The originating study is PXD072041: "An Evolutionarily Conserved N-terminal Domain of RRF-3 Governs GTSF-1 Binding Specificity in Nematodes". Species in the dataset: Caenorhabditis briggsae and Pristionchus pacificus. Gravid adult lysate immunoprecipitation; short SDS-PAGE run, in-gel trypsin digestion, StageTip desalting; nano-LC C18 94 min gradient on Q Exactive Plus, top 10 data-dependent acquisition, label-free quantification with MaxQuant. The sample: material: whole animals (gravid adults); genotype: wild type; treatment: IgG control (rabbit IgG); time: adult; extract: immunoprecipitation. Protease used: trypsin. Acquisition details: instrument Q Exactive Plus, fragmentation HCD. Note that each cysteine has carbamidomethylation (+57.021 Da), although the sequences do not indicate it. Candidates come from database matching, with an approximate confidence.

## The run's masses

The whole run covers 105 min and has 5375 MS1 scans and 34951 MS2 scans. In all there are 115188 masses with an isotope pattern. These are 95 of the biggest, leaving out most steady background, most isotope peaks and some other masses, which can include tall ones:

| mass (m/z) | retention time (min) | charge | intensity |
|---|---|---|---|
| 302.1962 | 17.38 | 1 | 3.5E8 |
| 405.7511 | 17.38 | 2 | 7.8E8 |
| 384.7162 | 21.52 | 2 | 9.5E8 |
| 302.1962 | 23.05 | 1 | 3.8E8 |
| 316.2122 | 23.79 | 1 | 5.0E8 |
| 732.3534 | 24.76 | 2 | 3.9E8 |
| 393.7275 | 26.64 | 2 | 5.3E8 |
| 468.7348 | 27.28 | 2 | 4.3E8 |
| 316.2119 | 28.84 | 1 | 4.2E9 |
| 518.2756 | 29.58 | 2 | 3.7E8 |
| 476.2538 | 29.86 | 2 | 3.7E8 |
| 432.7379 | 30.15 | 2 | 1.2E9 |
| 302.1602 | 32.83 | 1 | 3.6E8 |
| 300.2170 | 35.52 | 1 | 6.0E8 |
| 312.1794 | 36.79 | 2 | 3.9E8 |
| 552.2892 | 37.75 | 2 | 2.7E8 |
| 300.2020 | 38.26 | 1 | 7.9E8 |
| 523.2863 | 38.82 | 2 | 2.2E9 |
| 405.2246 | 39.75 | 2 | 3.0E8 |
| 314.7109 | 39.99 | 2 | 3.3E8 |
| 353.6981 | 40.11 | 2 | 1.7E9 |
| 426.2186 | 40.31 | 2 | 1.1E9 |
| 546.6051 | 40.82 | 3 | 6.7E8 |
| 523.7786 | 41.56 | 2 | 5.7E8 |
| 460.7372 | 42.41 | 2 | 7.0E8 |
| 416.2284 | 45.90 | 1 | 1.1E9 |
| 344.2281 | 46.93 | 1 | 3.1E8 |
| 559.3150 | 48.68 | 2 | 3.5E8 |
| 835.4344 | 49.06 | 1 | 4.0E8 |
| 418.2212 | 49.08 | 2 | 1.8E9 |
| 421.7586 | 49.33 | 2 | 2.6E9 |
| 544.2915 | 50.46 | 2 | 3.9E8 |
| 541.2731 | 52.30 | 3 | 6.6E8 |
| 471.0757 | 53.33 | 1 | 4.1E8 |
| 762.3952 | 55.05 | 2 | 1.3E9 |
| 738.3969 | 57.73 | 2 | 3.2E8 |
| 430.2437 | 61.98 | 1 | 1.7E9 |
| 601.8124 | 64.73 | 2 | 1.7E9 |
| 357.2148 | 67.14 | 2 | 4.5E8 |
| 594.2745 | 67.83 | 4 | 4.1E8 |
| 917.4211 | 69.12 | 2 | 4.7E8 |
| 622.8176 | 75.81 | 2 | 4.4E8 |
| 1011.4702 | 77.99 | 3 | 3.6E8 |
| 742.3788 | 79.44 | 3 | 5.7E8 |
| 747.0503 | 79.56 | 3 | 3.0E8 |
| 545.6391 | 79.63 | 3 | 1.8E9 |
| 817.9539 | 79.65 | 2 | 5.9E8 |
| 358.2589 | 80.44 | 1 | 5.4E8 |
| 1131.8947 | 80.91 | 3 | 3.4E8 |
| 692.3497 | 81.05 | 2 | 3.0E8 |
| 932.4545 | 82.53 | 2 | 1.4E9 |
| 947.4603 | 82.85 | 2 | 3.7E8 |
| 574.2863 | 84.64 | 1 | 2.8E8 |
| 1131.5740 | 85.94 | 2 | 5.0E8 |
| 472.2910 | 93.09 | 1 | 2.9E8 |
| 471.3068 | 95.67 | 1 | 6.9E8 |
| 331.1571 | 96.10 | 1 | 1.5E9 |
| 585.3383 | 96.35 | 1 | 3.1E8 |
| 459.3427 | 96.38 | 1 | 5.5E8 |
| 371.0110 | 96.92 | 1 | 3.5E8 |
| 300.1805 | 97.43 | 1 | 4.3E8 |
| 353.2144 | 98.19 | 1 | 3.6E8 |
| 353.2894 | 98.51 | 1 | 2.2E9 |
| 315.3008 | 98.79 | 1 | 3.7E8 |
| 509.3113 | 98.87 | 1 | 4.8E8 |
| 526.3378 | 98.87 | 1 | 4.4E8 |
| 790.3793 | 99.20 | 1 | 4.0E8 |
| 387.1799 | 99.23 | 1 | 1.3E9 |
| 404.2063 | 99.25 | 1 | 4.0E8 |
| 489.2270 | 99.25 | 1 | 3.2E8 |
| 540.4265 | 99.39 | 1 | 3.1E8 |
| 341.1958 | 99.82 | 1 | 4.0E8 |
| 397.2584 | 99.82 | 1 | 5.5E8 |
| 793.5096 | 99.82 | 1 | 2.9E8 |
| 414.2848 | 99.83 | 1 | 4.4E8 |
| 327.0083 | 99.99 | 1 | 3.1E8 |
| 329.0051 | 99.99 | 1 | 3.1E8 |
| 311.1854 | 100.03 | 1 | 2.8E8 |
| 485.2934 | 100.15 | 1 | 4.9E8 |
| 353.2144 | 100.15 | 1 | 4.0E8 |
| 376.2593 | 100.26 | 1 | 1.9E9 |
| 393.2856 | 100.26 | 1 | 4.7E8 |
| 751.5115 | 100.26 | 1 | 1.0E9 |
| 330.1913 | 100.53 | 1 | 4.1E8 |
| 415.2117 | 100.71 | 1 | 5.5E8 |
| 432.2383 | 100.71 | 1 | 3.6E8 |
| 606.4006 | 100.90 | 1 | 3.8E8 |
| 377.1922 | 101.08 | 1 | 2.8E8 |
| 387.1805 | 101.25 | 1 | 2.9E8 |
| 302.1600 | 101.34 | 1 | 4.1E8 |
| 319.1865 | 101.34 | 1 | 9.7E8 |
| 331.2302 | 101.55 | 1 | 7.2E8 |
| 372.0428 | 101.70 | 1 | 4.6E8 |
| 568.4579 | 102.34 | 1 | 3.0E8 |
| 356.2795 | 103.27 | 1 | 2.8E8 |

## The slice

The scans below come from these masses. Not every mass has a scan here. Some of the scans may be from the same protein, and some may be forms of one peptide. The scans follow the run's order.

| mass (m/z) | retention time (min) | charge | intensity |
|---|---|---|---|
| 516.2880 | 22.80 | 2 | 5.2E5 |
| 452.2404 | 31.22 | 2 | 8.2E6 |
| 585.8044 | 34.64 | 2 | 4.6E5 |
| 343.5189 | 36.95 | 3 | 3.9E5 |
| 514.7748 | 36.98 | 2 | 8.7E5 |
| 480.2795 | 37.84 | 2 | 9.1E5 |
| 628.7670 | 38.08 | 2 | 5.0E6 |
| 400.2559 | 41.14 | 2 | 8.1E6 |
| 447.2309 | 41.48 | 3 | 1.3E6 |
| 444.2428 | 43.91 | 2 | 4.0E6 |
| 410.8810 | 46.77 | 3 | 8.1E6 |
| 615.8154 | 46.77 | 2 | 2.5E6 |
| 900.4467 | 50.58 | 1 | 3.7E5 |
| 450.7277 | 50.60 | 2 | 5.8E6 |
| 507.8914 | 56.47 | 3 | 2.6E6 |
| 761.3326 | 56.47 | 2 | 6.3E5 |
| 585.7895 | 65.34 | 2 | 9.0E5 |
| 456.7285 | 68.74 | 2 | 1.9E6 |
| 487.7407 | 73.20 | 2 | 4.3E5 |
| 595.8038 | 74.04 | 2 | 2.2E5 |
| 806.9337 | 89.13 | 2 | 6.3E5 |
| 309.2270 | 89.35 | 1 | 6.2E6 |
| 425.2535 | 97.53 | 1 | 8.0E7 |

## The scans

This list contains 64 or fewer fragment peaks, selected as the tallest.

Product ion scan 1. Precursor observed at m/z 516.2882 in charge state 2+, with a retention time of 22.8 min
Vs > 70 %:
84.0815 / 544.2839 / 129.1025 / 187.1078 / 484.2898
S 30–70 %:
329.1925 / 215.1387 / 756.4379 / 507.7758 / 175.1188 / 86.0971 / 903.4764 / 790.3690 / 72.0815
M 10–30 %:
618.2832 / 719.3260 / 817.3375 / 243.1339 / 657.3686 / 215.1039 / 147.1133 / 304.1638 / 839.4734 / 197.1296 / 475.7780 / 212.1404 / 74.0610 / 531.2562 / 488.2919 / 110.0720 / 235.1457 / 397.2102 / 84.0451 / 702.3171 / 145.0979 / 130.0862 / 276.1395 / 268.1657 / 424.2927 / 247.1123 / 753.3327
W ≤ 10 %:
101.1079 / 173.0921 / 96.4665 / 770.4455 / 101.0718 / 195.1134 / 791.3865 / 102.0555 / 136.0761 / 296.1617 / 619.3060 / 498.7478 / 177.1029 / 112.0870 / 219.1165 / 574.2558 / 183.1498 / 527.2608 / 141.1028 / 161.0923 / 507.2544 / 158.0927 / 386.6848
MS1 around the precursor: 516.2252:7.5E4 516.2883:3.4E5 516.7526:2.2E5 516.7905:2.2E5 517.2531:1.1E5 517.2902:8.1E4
Assignment: KM[+15.9949]VIPSANR [99%]
Protein: Large ribosomal subunit protein uL13 (WBGene00113324, A0A454XX78, Pristionchus pacificus)
Peak annotations: y1 = 175.1188, y5 = 544.2839, y6 = 657.3686, y6 2+ = 329.1925, y7 = 756.4379, y8 = 903.4764, b2 = 276.1395, b4 = 488.2919, y1-NH3 = 158.0927, y5-NH3 = 527.2608, y8-CH4SO = 839.4734, b2-CH4SO = 212.1404, b4-CH4SO = 424.2927, a1 = 101.1079, parent-CH4SO 2+ = 484.2898, parent-NH3 2+ = 507.7758, immonium V = 72.0815, immonium K-NH3 = 84.0815, immonium L/I = 86.0971, immonium R-NH3 = 112.0870

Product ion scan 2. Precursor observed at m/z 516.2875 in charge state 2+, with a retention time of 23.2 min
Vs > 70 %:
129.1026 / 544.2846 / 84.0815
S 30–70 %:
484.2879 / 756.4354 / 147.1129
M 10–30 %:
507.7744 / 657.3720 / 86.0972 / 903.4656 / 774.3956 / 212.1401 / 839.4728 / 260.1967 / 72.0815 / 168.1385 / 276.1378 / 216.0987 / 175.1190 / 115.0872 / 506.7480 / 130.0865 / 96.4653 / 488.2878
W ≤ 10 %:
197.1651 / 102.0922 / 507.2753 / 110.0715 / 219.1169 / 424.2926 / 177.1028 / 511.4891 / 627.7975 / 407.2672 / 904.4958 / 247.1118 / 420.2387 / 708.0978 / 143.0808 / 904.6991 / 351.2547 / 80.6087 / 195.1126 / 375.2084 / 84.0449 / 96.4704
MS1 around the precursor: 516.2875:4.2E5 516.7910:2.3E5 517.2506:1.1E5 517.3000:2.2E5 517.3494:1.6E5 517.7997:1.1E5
The same precursor as scan 1 and at about the same time. Recurring here: that scan's b2, b4, y1, y5, y6, y7 and y8.
Assignment: KM[+15.9949]VIPSANR [99%]
Protein: Large ribosomal subunit protein uL13 (WBGene00113324, A0A454XX78, Pristionchus pacificus)
Peak annotations: y1 = 175.1190, y5 = 544.2846, y6 = 657.3720, y7 = 756.4354, y8 = 903.4656, b2 = 276.1378, b3 = 375.2084, b4 = 488.2878, y8-CH4SO = 839.4728, b2-CH4SO = 212.1401, b4-CH4SO = 424.2926, parent-CH4SO 2+ = 484.2879, parent-H2O 2+ = 507.2753, parent-NH3 2+ = 507.7744, immonium V = 72.0815, immonium K-NH3 = 84.0815, immonium L/I = 86.0972

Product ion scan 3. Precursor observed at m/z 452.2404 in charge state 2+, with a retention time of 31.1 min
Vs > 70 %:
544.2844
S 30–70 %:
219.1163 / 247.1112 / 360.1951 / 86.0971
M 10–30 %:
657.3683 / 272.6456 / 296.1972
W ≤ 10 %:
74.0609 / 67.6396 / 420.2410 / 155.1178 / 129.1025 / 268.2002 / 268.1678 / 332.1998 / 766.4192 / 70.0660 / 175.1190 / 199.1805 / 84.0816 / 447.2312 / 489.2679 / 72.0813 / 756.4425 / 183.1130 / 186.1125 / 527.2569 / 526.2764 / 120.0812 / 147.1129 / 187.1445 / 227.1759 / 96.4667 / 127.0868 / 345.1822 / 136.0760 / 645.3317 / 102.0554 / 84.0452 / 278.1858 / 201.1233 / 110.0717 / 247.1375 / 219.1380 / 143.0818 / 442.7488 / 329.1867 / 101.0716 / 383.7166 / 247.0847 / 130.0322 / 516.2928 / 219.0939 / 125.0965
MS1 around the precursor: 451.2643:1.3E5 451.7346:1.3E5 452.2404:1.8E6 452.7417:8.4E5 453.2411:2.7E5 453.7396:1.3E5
Relative to scan 2, this peptide measures about 128.09 Da lighter. The peaks in common include scan 2's y1, y6 and y7. Shifted by that mass: that scan's b3 to 247.1112 (b2 here), b4 to 360.1951 (b3 here).
Assignment: M[+15.9949]VIPSANR [99%]
Protein: Large ribosomal subunit protein uL13 (WBGene00113324, A0A454XX78, Pristionchus pacificus)
Peak annotations: y1 = 175.1190, y4 = 447.2312, y5 2+ = 272.6456, y6 = 657.3683, y6 2+ = 329.1867, y7 = 756.4425, b2 = 247.1112, b3 = 360.1951, b5 = 544.2844, y5-NH3 = 527.2569, b2-CH4SO = 183.1130, b3-CH4SO = 296.1972, a2 = 219.1163, a3 = 332.1998, parent-CH4SO 2+ = 420.2410, immonium P = 70.0660, immonium V = 72.0813, immonium L/I = 86.0971

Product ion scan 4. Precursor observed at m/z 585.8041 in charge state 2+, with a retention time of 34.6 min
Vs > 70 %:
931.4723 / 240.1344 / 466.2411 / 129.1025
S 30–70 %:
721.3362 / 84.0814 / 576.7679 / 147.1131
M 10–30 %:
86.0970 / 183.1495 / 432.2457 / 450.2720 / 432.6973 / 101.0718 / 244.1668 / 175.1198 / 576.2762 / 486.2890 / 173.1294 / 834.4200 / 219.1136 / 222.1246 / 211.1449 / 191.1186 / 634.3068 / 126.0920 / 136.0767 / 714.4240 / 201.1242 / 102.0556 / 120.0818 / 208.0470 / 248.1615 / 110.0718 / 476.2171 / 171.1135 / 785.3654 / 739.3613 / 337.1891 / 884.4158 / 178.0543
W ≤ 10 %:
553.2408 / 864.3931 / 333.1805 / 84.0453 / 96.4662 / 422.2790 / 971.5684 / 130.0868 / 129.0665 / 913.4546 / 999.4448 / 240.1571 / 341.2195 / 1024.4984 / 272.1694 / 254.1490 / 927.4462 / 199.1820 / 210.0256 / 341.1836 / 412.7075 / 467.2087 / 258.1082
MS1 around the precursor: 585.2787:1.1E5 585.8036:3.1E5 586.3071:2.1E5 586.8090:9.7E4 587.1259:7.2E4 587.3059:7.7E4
Assignment: [-17.0265]-QKPVSTDVGEK [95%]
Protein: Protein CBR-CDC-42 (cdc-42, A8XGW3, Caenorhabditis briggsae)
Peak annotations: y1 = 147.1131, y3 = 333.1805, y4 = 432.2457, y8 = 834.4200, y9 = 931.4723, y9 2+ = 466.2411, b2 = 240.1344, b3 = 337.1891, b7 = 739.3613, b10 = 1024.4984, y1-H2O = 129.1025, y1-NH3 = 130.0868, y9-H2O = 913.4546, b2-H2O = 222.1246, a1 = 84.0453, immonium K-NH3 = 84.0814, immonium Q = 101.0718, immonium E = 102.0556

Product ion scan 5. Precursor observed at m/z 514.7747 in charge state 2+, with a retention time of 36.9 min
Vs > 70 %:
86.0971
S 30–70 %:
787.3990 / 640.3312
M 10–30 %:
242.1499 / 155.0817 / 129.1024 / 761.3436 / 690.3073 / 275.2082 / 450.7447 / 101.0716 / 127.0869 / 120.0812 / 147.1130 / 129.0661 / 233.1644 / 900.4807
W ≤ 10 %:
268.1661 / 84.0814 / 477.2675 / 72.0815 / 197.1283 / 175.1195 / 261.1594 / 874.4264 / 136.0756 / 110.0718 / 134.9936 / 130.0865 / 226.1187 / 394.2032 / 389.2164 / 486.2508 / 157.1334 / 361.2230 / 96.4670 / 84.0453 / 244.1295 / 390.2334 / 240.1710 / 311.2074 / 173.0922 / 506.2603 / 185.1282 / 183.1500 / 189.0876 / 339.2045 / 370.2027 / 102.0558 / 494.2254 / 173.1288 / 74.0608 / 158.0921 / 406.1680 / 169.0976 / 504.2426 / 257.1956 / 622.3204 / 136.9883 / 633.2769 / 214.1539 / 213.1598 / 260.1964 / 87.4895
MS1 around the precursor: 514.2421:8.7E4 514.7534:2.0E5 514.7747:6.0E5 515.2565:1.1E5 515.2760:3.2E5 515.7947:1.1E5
Assignment: GALFYSDKK [99%]
Protein: Large ribosomal subunit protein uL13 (WBGene00113324, A0A454XX78, Pristionchus pacificus)
Peak annotations: y1 = 147.1130, y2 = 275.2082, y3 = 390.2334, y4 = 477.2675, y5 = 640.3312, y6 = 787.3990, y6 2+ = 394.2032, y7 = 900.4807, y7 2+ = 450.7447, b2 = 129.0661, b3 = 242.1499, b4 = 389.2164, y1-H2O = 129.1024, y1-NH3 = 130.0865, y2-H2O = 257.1956, y5-H2O = 622.3204, a2 = 101.0716, a3 = 214.1539, a4 = 361.2230, parent-NH3 2+ = 506.2603, int(AL-CO) = 157.1334, int(AL) = 185.1282, int(LF-CO) = 233.1644, int(DK) = 244.1295, int(LF) = 261.1594, int(YSDK) = 494.2254, immonium K-NH3 = 84.0814, immonium L/I = 86.0971, immonium F = 120.0812, immonium Y = 136.0756
Probable second peptide in the scan: GPLAGEDVDR (2+, m/z 514.75): b2 = 155.0817, y1 = 175.1195, b3 = 268.1661, b4 = 339.2045, y4 = 504.2426, y6 = 690.3073, y7 = 761.3436, y8 = 874.4264

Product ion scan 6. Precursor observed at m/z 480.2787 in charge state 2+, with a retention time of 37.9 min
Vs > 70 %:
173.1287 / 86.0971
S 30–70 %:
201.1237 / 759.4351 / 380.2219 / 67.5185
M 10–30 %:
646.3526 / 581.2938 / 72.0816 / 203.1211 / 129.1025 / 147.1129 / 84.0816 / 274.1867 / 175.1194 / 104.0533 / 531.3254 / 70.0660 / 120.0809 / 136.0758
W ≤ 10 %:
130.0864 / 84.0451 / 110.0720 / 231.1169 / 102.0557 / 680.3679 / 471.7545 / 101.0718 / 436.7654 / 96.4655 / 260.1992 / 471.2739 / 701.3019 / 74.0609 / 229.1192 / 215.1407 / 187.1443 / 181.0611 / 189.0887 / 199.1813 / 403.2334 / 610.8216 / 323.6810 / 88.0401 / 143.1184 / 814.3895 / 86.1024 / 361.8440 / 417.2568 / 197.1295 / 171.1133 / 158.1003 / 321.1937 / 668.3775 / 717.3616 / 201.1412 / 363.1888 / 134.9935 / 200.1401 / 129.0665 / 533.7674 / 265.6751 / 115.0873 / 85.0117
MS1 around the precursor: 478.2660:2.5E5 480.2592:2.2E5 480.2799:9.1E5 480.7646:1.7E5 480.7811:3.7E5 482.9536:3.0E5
Assignment: SILDKEVR [99%]
Protein: Uncharacterized protein (WBGene00274410, A0A2A6BP32, Pristionchus pacificus)
Peak annotations: y1 = 175.1194, y2 = 274.1867, y3 = 403.2334, y4 = 531.3254, y5 = 646.3526, y5 2+ = 323.6810, y6 = 759.4351, y6 2+ = 380.2219, y7 2+ = 436.7654, b2 = 201.1237, a2 = 173.1287, parent-H2O 2+ = 471.2739, int(LD) = 229.1192, immonium V = 72.0816, immonium E-H2O = 84.0451, immonium K-NH3 = 84.0816, immonium L/I = 86.0971, immonium D = 88.0401, immonium E = 102.0557

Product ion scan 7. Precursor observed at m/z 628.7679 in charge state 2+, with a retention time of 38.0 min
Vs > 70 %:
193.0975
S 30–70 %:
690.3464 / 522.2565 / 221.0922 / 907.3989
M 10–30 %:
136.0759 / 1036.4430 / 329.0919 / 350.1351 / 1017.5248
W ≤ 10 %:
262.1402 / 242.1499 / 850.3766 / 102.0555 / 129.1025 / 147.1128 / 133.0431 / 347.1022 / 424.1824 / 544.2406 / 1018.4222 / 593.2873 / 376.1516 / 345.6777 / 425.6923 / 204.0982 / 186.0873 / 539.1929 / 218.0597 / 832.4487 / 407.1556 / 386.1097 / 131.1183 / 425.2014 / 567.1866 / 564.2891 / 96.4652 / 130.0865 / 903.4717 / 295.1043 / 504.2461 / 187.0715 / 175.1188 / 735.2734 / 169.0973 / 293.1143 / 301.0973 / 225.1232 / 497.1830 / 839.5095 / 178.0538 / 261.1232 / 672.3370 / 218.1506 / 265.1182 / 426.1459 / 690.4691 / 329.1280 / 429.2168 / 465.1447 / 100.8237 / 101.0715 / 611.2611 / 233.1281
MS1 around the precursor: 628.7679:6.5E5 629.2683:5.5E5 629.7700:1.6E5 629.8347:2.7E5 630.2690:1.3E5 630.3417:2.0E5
Assignment: GYEGCPAPYDK [99%]
Protein: Large ribosomal subunit protein uL13 (WBGene00113324, A0A454XX78, Pristionchus pacificus)
Peak annotations: y1 = 147.1128, y2 = 262.1402, y3 = 425.2014, y4 = 522.2565, y5 = 593.2873, y6 = 690.3464, y6 2+ = 345.6777, y7 = 850.3766, y7 2+ = 425.6923, y8 = 907.3989, y9 = 1036.4430, b2 = 221.0922, b3 = 350.1351, b4 = 407.1556, b5 = 567.1866, b7 = 735.2734, y1-H2O = 129.1025, y1-NH3 = 130.0865, y4-H2O = 504.2461, y6-H2O = 672.3370, y9-H2O = 1018.4222, a2 = 193.0975, a5 = 539.1929, int(PA) = 169.0973, int(EG) = 187.0715, int(GC) = 218.0597, int(PY-CO) = 233.1281, int(PY) = 261.1232, int(YE-CO) = 265.1182, int(YE) = 293.1143, int(EGC-H2O) = 329.0919, int(CPA) = 329.1280, int(EGC) = 347.1022, int(PYD) = 376.1516, int(PAPY) = 429.2168, int(PAPYD) = 544.2406, immonium E = 102.0555, immonium C(cam) = 133.0431, immonium Y = 136.0759

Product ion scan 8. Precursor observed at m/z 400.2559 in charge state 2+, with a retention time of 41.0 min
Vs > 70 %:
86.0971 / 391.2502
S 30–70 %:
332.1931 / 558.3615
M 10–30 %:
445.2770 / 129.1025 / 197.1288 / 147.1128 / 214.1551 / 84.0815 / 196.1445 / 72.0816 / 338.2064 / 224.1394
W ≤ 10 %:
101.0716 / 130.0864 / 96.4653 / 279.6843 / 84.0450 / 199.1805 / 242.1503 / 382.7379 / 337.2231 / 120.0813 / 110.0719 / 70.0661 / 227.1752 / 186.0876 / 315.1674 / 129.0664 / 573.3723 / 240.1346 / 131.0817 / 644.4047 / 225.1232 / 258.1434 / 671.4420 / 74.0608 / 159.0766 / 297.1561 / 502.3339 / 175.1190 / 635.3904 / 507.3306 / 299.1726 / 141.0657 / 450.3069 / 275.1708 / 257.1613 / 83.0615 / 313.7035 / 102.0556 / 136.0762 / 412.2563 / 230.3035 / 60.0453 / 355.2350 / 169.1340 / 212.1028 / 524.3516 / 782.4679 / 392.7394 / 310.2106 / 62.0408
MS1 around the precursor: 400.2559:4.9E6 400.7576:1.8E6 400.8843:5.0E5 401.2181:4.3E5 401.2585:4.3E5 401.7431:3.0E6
Assignment: QILLGQK [99%]
Protein: Large ribosomal subunit protein uL13 (WBGene00113324, A0A454XX78, Pristionchus pacificus)
Peak annotations: y1 = 147.1128, y2 = 275.1708, y3 = 332.1931, y4 = 445.2770, y5 = 558.3615, y5 2+ = 279.6843, y6 = 671.4420, b2 = 242.1503, b3 = 355.2350, y1-H2O = 129.1025, y1-NH3 = 130.0864, y2-H2O = 257.1613, y2-NH3 = 258.1434, y3-NH3 = 315.1674, b2-H2O = 224.1394, b2-NH3 = 225.1232, b3-H2O = 337.2231, b3-NH3 = 338.2064, b4-H2O = 450.3069, b5-H2O = 507.3306, b6-H2O = 635.3904, a1 = 101.0716, a2 = 214.1551, parent-H2O 2+ = 391.2502, int(GQ) = 186.0876, int(IL-CO) = 199.1805, int(IL) = 227.1752, int(LGQ) = 299.1726, int(LLGQ) = 412.2563, immonium Q-NH3 = 84.0450, immonium K-NH3 = 84.0815, immonium L/I = 86.0971

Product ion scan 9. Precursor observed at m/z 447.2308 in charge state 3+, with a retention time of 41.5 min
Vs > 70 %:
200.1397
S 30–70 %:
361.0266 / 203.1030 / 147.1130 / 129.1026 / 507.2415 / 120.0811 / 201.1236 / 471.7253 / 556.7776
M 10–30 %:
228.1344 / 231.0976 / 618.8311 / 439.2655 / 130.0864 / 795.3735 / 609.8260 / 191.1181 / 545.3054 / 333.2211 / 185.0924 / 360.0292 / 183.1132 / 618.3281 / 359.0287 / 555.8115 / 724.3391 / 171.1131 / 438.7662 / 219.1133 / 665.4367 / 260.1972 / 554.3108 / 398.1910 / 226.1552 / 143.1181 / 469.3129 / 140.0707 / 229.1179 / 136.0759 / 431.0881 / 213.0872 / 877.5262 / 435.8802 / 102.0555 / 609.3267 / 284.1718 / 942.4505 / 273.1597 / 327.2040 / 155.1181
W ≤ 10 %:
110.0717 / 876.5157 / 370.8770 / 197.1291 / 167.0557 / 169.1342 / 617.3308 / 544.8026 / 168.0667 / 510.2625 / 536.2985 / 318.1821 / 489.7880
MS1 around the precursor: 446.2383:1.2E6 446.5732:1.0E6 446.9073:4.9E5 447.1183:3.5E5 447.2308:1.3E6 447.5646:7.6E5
Assignment: NLVAFASSHEHK [99%]
Protein: Cri-3 (WBGene00092740, A0A2A6BJ26, Pristionchus pacificus)
Peak annotations: y1 = 147.1130, y2 = 284.1718, y6 = 724.3391, y7 = 795.3735, y7 2+ = 398.1910, y8 = 942.4505, y8 2+ = 471.7253, y9 2+ = 507.2415, y10 2+ = 556.7776, b2 = 228.1344, b3 = 327.2040, b5 = 545.3054, y1-H2O = 129.1026, y1-NH3 = 130.0864, a2 = 200.1397, int(VAF) = 318.1821, immonium E = 102.0555, immonium H = 110.0717, immonium F = 120.0811

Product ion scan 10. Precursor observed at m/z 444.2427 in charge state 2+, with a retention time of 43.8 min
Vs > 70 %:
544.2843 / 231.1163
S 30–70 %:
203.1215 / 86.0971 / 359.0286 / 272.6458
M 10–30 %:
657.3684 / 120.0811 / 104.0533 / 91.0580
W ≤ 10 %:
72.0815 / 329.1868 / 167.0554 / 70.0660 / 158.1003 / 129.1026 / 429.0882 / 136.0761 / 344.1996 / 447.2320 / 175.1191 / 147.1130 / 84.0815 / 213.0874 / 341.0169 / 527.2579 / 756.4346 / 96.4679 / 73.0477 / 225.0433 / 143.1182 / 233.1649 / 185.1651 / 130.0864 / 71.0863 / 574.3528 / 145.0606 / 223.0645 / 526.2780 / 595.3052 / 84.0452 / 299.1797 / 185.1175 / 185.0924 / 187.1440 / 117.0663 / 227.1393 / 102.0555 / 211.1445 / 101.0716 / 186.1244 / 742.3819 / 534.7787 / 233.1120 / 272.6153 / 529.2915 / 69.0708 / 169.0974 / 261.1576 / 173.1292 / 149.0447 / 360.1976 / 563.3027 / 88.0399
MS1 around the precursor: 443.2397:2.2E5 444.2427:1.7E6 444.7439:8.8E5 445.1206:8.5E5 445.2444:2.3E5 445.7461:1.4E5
Against scan 3, the neutral mass is about 16.00 Da lighter. The peaks in common include scan 3's y1, y4, y5 2+, y6, y6 2+ and y7. Shifted by that mass: scan 3's b2 to 231.1163, b3 to 344.1996.
Assignment: MVIPSANR [99%]
Protein: Large ribosomal subunit protein uL13 (WBGene00113324, A0A454XX78, Pristionchus pacificus)
Peak annotations: y1 = 175.1191, y3 = 360.1976, y4 = 447.2320, y5 = 544.2843, y5 2+ = 272.6458, y6 = 657.3684, y6 2+ = 329.1868, y7 = 756.4346, b2 = 231.1163, b3 = 344.1996, y5-H2O = 526.2780, y5-NH3 = 527.2579, a2 = 203.1215, int(PS) = 185.0924, int(IP) = 211.1445, immonium P = 70.0660, immonium V = 72.0815, immonium L/I = 86.0971, immonium M = 104.0533

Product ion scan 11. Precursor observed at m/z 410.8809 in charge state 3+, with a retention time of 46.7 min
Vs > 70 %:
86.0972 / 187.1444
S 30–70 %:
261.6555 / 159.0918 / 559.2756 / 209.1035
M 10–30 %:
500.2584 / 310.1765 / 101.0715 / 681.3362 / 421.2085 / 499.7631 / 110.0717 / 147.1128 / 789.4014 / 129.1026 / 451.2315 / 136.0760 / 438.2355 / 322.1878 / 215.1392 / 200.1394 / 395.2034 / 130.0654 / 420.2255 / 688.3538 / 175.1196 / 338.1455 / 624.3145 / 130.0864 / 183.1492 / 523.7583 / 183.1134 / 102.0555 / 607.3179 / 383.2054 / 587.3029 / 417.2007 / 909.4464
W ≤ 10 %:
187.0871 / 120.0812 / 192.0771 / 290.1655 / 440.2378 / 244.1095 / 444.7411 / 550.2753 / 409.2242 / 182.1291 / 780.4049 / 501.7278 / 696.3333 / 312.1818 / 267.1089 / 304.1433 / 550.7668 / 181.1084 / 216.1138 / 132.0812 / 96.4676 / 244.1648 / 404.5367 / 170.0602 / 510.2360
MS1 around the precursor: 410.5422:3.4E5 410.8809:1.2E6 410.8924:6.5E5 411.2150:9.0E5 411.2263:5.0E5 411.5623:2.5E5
Assignment: LAHEVGWQYK [99%]
Protein: Large ribosomal subunit protein uL13 (WBGene00113324, A0A454XX78, Pristionchus pacificus)
Peak annotations: y1 = 147.1128, y2 = 310.1765, y3 = 438.2355, y4 = 624.3145, y5 = 681.3362, y6 = 780.4049, y7 = 909.4464, y8 2+ = 523.7583, y9 2+ = 559.2756, b3 = 322.1878, b4 = 451.2315, b6 = 607.3179, y1-H2O = 129.1026, y1-NH3 = 130.0864, y3-H2O = 420.2255, y3-NH3 = 421.2085, y9-H2O 2+ = 550.2753, y9-NH3 2+ = 550.7668, int(AH-CO) = 181.1084, int(AH) = 209.1035, int(GW-CO) = 216.1138, int(GW) = 244.1095, int(HE) = 267.1089, int(AHE) = 338.1455, immonium L/I = 86.0972, immonium Q = 101.0715, immonium E = 102.0555, immonium H = 110.0717, immonium Y = 136.0760, immonium W = 159.0918
Probable second peptide in the scan: TLQVTTFQHR (3+, m/z 410.89): y1 = 175.1196, b2 = 215.1392, y3 = 440.2378, y4 = 587.3029, y5 = 688.3538, y6 = 789.4014

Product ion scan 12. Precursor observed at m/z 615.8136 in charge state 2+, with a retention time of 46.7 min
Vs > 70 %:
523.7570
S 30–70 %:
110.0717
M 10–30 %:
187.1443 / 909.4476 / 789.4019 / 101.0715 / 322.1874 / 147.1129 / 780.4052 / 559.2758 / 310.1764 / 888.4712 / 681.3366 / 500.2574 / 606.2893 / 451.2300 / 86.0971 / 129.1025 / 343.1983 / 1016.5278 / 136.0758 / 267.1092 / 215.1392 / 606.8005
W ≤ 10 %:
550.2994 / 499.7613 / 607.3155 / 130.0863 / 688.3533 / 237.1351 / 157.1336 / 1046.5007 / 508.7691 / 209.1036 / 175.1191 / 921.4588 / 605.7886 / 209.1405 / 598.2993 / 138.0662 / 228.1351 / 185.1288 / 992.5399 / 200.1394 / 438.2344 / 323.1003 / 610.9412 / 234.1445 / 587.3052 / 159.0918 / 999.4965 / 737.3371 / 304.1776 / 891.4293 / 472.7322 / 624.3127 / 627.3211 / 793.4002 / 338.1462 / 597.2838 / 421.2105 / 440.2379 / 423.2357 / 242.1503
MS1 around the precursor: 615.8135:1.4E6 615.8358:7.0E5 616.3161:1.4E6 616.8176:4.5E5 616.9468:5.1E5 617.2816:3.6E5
Same neutral mass as scan 11, in a different charge state and at about the same time. Recurring here: scan 11's y2, y3, y4, y5, y6, y7, y8 2+ and y9 2+.
Assignment: LAHEVGWQYK [90%]
Protein: Large ribosomal subunit protein uL13 (WBGene00113324, A0A454XX78, Pristionchus pacificus)
Peak annotations: y1 = 147.1129, y2 = 310.1764, y3 = 438.2344, y4 = 624.3127, y5 = 681.3366, y6 = 780.4052, y7 = 909.4476, y8 = 1046.5007, y8 2+ = 523.7570, y9 2+ = 559.2758, b2 = 185.1288, b3 = 322.1874, b4 = 451.2300, b5 = 550.2994, b6 = 607.3155, b7 = 793.4002, b8 = 921.4588, y1-H2O = 129.1025, y1-NH3 = 130.0863, y3-NH3 = 421.2105, y7-H2O = 891.4293, b3-H2O = 304.1776, a2 = 157.1336, a4 = 423.2357, int(AH) = 209.1036, int(HE) = 267.1092, int(AHE) = 338.1462, immonium L/I = 86.0971, immonium Q = 101.0715, immonium H = 110.0717, immonium Y = 136.0758, immonium W = 159.0918
Probable second peptide in the scan: TLQVTTFQHR (2+, m/z 615.84): y1 = 175.1191, b2 = 215.1392, b3 = 343.1983, y3 = 440.2379, y4 = 587.3052, y5 = 688.3533, y6 = 789.4019, y7 = 888.4712, y8 = 1016.5278

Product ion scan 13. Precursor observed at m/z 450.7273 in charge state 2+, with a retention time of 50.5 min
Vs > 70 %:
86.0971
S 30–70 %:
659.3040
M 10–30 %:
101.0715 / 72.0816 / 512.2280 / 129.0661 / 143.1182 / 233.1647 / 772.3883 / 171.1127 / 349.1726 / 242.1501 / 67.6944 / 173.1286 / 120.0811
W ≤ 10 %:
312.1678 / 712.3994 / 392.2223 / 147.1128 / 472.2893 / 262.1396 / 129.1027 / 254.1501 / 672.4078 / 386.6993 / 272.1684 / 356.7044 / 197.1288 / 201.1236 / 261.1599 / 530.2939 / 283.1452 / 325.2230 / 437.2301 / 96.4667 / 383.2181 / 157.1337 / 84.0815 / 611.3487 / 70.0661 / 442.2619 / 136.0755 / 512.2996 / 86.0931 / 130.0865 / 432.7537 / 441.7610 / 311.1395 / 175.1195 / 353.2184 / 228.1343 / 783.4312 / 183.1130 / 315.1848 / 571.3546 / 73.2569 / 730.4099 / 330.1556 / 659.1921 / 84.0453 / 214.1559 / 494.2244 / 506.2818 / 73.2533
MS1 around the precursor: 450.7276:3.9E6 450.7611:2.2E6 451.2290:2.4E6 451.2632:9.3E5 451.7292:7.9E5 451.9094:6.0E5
Against scan 5, the neutral mass is about 128.09 Da lighter. The peaks in common include that scan's b2, b3 and y1. Moved by the same mass, divided by the ion's charge: that scan's y3 to 262.1396 (y2 here), y4 to 349.1726 (y3 here), y6 to 659.3040 (y5 here), y6 2+ to 330.1556 (y5 2+ here), y7 to 772.3883 (y6 here).
Assignment: GALFYSDK [99%]
Protein: Large ribosomal subunit protein uL13 (WBGene00113324, A0A454XX78, Pristionchus pacificus)
Peak annotations: y1 = 147.1128, y2 = 262.1396, y3 = 349.1726, y5 = 659.3040, y5 2+ = 330.1556, y6 = 772.3883, y6 2+ = 386.6993, b2 = 129.0661, b3 = 242.1501, y1-H2O = 129.1027, y1-NH3 = 130.0865, y4-H2O = 494.2244, a2 = 101.0715, a3 = 214.1559, int(LF-CO) = 233.1647, int(LF) = 261.1599, int(FY-CO) = 283.1452, int(FY) = 311.1395, immonium K-NH3 = 84.0815, immonium L/I = 86.0971, immonium F = 120.0811, immonium Y = 136.0755

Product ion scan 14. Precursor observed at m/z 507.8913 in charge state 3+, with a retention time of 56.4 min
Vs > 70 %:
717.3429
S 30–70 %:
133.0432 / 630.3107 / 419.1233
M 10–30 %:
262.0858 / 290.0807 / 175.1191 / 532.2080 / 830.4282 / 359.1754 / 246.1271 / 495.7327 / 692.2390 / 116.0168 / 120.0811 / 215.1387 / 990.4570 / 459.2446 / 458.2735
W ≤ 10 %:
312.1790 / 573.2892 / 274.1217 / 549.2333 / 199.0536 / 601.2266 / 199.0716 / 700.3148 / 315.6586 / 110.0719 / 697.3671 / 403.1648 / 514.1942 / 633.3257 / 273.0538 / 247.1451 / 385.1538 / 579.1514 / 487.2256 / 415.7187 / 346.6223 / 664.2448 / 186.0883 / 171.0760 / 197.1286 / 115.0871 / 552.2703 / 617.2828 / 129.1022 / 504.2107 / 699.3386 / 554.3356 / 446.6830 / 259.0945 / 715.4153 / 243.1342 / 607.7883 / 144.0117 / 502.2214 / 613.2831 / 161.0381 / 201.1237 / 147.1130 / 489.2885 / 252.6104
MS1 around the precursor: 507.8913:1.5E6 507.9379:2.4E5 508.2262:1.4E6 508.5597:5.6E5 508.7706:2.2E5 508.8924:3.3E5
Assignment: CEEICISGNFHR [99%]
Protein: Large ribosomal subunit protein uL13 (WBGene00113324, A0A454XX78, Pristionchus pacificus)
Peak annotations: y1 = 175.1191, y2 = 312.1790, y3 = 459.2446, y4 = 573.2892, y5 = 630.3107, y5 2+ = 315.6586, y6 = 717.3429, y6 2+ = 359.1754, y7 = 830.4282, y7 2+ = 415.7187, y8 = 990.4570, y8 2+ = 495.7327, y9 2+ = 552.2703, b2 = 290.0807, b3 = 419.1233, b4 = 532.2080, b5 = 692.2390, y5-NH3 = 613.2831, y6-H2O = 699.3386, y6-NH3 = 700.3148, y10-H2O 2+ = 607.7883, b4-H2O = 514.1942, a1 = 133.0432, a2 = 262.0858, a4 = 504.2107, a5 = 664.2448, int(IS) = 201.1237, int(EI-CO) = 215.1387, int(EI) = 243.1342, int(IC-CO) = 246.1271, int(EE) = 259.0945, int(IC) = 274.1217, int(EIC-H2O) = 385.1538, int(EIC) = 403.1648, immonium H = 110.0719, immonium F = 120.0811

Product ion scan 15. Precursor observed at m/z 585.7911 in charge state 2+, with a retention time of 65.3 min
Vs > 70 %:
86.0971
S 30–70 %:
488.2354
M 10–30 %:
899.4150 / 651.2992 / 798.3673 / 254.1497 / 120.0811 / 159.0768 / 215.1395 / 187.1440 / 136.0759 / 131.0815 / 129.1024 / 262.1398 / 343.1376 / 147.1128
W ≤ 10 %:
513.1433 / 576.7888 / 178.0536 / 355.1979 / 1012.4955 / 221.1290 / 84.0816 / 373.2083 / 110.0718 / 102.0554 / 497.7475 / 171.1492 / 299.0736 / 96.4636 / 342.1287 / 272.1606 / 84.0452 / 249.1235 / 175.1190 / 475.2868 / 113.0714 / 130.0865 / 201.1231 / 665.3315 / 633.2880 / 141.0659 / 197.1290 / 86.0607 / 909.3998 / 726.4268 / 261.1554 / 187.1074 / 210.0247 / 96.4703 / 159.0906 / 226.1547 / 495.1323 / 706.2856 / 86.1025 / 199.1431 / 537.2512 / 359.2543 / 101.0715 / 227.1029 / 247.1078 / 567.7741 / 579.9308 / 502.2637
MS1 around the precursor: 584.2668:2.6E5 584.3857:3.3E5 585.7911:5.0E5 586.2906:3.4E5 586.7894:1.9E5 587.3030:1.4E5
Assignment: GTLTFYPEDK [99%]
Protein: Ncx-2 (WBGene00280543, A0A2A6C0Y6, Pristionchus pacificus)
Peak annotations: y1 = 147.1128, y2 = 262.1398, y4 = 488.2354, y5 = 651.2992, y6 = 798.3673, y7 = 899.4150, y8 = 1012.4955, b2 = 159.0768, b3 = 272.1606, b4 = 373.2083, y1-H2O = 129.1024, y1-NH3 = 130.0865, y5-H2O = 633.2880, y8-H2O 2+ = 497.7475, b2-H2O = 141.0659, b3-H2O = 254.1497, b4-H2O = 355.1979, b5-H2O = 502.2637, b6-H2O = 665.3315, a2 = 131.0815, int(TL-CO) = 187.1440, int(TL-H2O) = 197.1290, int(TL) = 215.1395, int(TF-CO) = 221.1290, int(PE) = 227.1029, int(TF) = 249.1235, int(PED) = 342.1287, immonium E-H2O = 84.0452, immonium K-NH3 = 84.0816, immonium L/I = 86.0971, immonium E = 102.0554, immonium F = 120.0811, immonium Y = 136.0759

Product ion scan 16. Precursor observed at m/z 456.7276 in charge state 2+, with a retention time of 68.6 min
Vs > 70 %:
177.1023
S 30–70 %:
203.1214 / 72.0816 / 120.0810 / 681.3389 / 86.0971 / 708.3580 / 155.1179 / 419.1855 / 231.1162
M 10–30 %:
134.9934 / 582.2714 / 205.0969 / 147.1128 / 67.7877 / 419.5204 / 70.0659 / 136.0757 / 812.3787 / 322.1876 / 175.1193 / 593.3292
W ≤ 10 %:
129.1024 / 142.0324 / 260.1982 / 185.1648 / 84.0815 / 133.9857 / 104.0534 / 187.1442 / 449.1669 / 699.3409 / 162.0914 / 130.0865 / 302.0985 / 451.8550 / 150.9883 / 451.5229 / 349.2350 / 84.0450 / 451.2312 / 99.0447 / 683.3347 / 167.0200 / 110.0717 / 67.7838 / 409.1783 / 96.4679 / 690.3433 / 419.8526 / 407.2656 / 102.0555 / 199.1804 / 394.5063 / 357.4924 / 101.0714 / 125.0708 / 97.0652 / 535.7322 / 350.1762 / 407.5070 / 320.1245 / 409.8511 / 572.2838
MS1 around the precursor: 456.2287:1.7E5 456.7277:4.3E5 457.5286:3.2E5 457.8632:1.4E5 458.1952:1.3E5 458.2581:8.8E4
Assignment: GFDGEFLK [95%]
Protein: Cri-3 (WBGene00092740, A0A2A6BJ26, Pristionchus pacificus)
Peak annotations: y1 = 147.1128, y2 = 260.1982, y3 = 407.2656, y5 = 593.3292, y6 = 708.3580, b2 = 205.0969, b3 = 320.1245, y1-H2O = 129.1024, y1-NH3 = 130.0865, y6-H2O = 690.3433, a2 = 177.1023, int(DGE) = 302.0985, int(FDGE) = 449.1669, immonium E-H2O = 84.0450, immonium K-NH3 = 84.0815, immonium L/I = 86.0971, immonium E = 102.0555, immonium F = 120.0810

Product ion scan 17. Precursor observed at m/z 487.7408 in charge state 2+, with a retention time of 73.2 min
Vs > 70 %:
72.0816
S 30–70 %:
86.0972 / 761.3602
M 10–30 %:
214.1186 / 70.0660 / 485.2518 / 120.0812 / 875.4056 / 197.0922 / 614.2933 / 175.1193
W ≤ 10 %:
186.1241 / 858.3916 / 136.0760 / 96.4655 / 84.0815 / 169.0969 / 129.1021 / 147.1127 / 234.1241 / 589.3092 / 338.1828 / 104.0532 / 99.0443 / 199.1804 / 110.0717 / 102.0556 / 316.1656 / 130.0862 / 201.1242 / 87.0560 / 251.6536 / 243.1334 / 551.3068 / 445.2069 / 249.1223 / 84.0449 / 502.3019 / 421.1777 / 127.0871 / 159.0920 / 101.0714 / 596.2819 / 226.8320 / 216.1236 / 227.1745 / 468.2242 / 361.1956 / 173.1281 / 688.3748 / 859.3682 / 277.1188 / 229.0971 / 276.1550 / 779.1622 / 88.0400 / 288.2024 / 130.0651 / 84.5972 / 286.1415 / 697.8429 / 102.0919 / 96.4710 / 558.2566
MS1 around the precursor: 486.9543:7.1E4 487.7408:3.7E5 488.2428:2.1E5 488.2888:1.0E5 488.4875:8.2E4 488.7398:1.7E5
Assignment: VNFEFYR [99%]
Protein: Cullin-2 (WBGene00099847, A0A2A6BJ15, Pristionchus pacificus)
Peak annotations: y1 = 175.1193, y2 = 338.1828, y3 = 485.2518, y4 = 614.2933, y5 = 761.3602, y6 = 875.4056, b2 = 214.1186, y3-NH3 = 468.2242, y4-H2O = 596.2819, b2-NH3 = 197.0922, a2 = 186.1241, int(FE-CO) = 249.1223, int(FE) = 277.1188, immonium V = 72.0816, immonium E-H2O = 84.0449, immonium N = 87.0560, immonium E = 102.0556, immonium F = 120.0812, immonium Y = 136.0760

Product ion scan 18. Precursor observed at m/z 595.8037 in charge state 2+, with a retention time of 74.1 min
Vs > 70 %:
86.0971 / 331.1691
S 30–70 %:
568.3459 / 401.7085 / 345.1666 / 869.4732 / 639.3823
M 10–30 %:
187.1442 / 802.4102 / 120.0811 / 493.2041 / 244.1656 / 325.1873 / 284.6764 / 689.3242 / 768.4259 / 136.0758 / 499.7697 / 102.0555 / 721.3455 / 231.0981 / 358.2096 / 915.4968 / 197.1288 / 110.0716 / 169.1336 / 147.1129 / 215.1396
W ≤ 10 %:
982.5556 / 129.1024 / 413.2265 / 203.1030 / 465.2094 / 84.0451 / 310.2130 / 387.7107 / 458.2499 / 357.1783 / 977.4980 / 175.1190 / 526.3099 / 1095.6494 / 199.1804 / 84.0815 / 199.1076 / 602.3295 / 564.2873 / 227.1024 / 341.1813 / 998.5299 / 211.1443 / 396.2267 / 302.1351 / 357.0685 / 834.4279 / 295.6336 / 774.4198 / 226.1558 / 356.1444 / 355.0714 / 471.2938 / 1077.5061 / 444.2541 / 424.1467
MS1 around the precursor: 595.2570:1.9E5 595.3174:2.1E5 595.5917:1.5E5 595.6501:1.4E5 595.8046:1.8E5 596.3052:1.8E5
Assignment: IGGELGGPMGFR [90%]
Protein: Ncx-2 (WBGene00280543, A0A2A6C0Y6, Pristionchus pacificus)
Peak annotations: y1 = 175.1190, y7 = 721.3455, y8 = 834.4279, y11 = 1077.5061, b4 = 357.1783, immonium E-H2O = 84.0451, immonium L/I = 86.0971, immonium E = 102.0555, immonium F = 120.0811

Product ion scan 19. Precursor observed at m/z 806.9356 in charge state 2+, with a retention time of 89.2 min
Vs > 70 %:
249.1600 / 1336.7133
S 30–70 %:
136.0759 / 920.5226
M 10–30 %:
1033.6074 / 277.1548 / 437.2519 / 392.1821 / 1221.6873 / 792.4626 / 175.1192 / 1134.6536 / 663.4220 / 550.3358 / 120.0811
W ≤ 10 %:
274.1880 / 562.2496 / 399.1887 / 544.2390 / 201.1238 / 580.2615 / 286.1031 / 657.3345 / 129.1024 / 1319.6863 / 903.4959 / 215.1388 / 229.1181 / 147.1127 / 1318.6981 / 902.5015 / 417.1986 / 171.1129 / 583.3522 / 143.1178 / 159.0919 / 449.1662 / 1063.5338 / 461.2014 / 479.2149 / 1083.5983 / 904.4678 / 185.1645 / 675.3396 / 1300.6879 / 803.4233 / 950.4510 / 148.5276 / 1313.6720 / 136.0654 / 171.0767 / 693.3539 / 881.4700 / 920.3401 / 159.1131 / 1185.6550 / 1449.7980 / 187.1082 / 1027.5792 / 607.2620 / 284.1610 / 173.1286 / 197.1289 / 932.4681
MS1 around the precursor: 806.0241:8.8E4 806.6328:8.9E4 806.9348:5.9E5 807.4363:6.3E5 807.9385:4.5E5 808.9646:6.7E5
Assignment: YIDSTIQELLYVR [99%]
Protein: Cri-3 (WBGene00092740, A0A2A6BJ26, Pristionchus pacificus)
Peak annotations: y1 = 175.1192, y2 = 274.1880, y3 = 437.2519, y4 = 550.3358, y5 = 663.4220, y6 = 792.4626, y7 = 920.5226, y8 = 1033.6074, y9 = 1134.6536, y10 = 1221.6873, y11 = 1336.7133, y12 = 1449.7980, b2 = 277.1548, b3 = 392.1821, b4 = 479.2149, b5 = 580.2615, b6 = 693.3539, b8 = 950.4510, b9 = 1063.5338, y7-NH3 = 903.4959, y11-H2O = 1318.6981, y11-NH3 = 1319.6863, b4-H2O = 461.2014, b5-H2O = 562.2496, b6-H2O = 675.3396, a2 = 249.1600, int(TI-H2O) = 197.1289, int(ID-CO) = 201.1238, int(TI) = 215.1388, int(ID) = 229.1181, int(IDST) = 417.1986, immonium Y = 136.0759

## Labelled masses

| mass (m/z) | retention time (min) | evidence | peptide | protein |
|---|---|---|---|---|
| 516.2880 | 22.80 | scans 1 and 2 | KM[+15.9949]VIPSANR | Large ribosomal subunit protein uL13 (A0A454XX78) |
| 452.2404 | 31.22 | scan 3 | M[+15.9949]VIPSANR | Large ribosomal subunit protein uL13 (A0A454XX78) |
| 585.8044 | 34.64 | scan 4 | [-17.0265]-QKPVSTDVGEK | cdc-42 |
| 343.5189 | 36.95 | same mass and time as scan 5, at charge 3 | GALFYSDKK | Large ribosomal subunit protein uL13 (A0A454XX78) |
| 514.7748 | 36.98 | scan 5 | GALFYSDKK | Large ribosomal subunit protein uL13 (A0A454XX78) |
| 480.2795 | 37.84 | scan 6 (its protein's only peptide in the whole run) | SILDKEVR | Uncharacterized protein (A0A2A6BP32) (rests on one peptide) |
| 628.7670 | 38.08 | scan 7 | GYEGCPAPYDK | Large ribosomal subunit protein uL13 (A0A454XX78) |
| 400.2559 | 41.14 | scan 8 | QILLGQK | Large ribosomal subunit protein uL13 (A0A454XX78) |
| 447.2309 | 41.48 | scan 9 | NLVAFASSHEHK | Cri-3 (A0A2A6BJ26) |
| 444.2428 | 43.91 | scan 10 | MVIPSANR | Large ribosomal subunit protein uL13 (A0A454XX78) |
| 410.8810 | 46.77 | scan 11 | LAHEVGWQYK | Large ribosomal subunit protein uL13 (A0A454XX78) |
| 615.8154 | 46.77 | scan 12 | LAHEVGWQYK | Large ribosomal subunit protein uL13 (A0A454XX78) |
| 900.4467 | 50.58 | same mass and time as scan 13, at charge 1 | GALFYSDK | Large ribosomal subunit protein uL13 (A0A454XX78) |
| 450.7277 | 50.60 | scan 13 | GALFYSDK | Large ribosomal subunit protein uL13 (A0A454XX78) |
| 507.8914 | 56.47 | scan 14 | CEEICISGNFHR | Large ribosomal subunit protein uL13 (A0A454XX78) |
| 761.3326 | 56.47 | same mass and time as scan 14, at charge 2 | CEEICISGNFHR | Large ribosomal subunit protein uL13 (A0A454XX78) |
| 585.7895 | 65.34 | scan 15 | GTLTFYPEDK | Ncx-2 (A0A2A6C0Y6) |
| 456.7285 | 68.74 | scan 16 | GFDGEFLK | Cri-3 (A0A2A6BJ26) |
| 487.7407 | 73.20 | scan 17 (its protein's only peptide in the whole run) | VNFEFYR | Cullin-2 (A0A2A6BJ15) (rests on one peptide) |
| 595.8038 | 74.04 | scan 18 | IGGELGGPMGFR | Ncx-2 (A0A2A6C0Y6) |
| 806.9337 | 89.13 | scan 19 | YIDSTIQELLYVR | Cri-3 (A0A2A6BJ26) |
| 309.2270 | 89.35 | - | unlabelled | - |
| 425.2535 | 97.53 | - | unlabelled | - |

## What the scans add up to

- Scans 1, 2, 3, 5, 7, 8, 10, 11, 12, 13 and 14: 8 peptides of Large ribosomal subunit protein uL13 (WBGene00113324, A0A454XX78, Pristionchus pacificus). These scans cover residues 125-131, 137-148, 203-213, 216-224, 240-249 and 263-271 of its 301 residues.
- Scans 9, 16 and 19: 3 peptides of Cri-3 (WBGene00092740, A0A2A6BJ26, Pristionchus pacificus). These scans cover residues 1085-1097 and 1103-1122 of its 1137 residues.
- Scans 15 and 18: 2 peptides of Ncx-2 (WBGene00280543, A0A2A6C0Y6, Pristionchus pacificus). These scans cover residues 429-438 and 1045-1056 of its 1085 residues.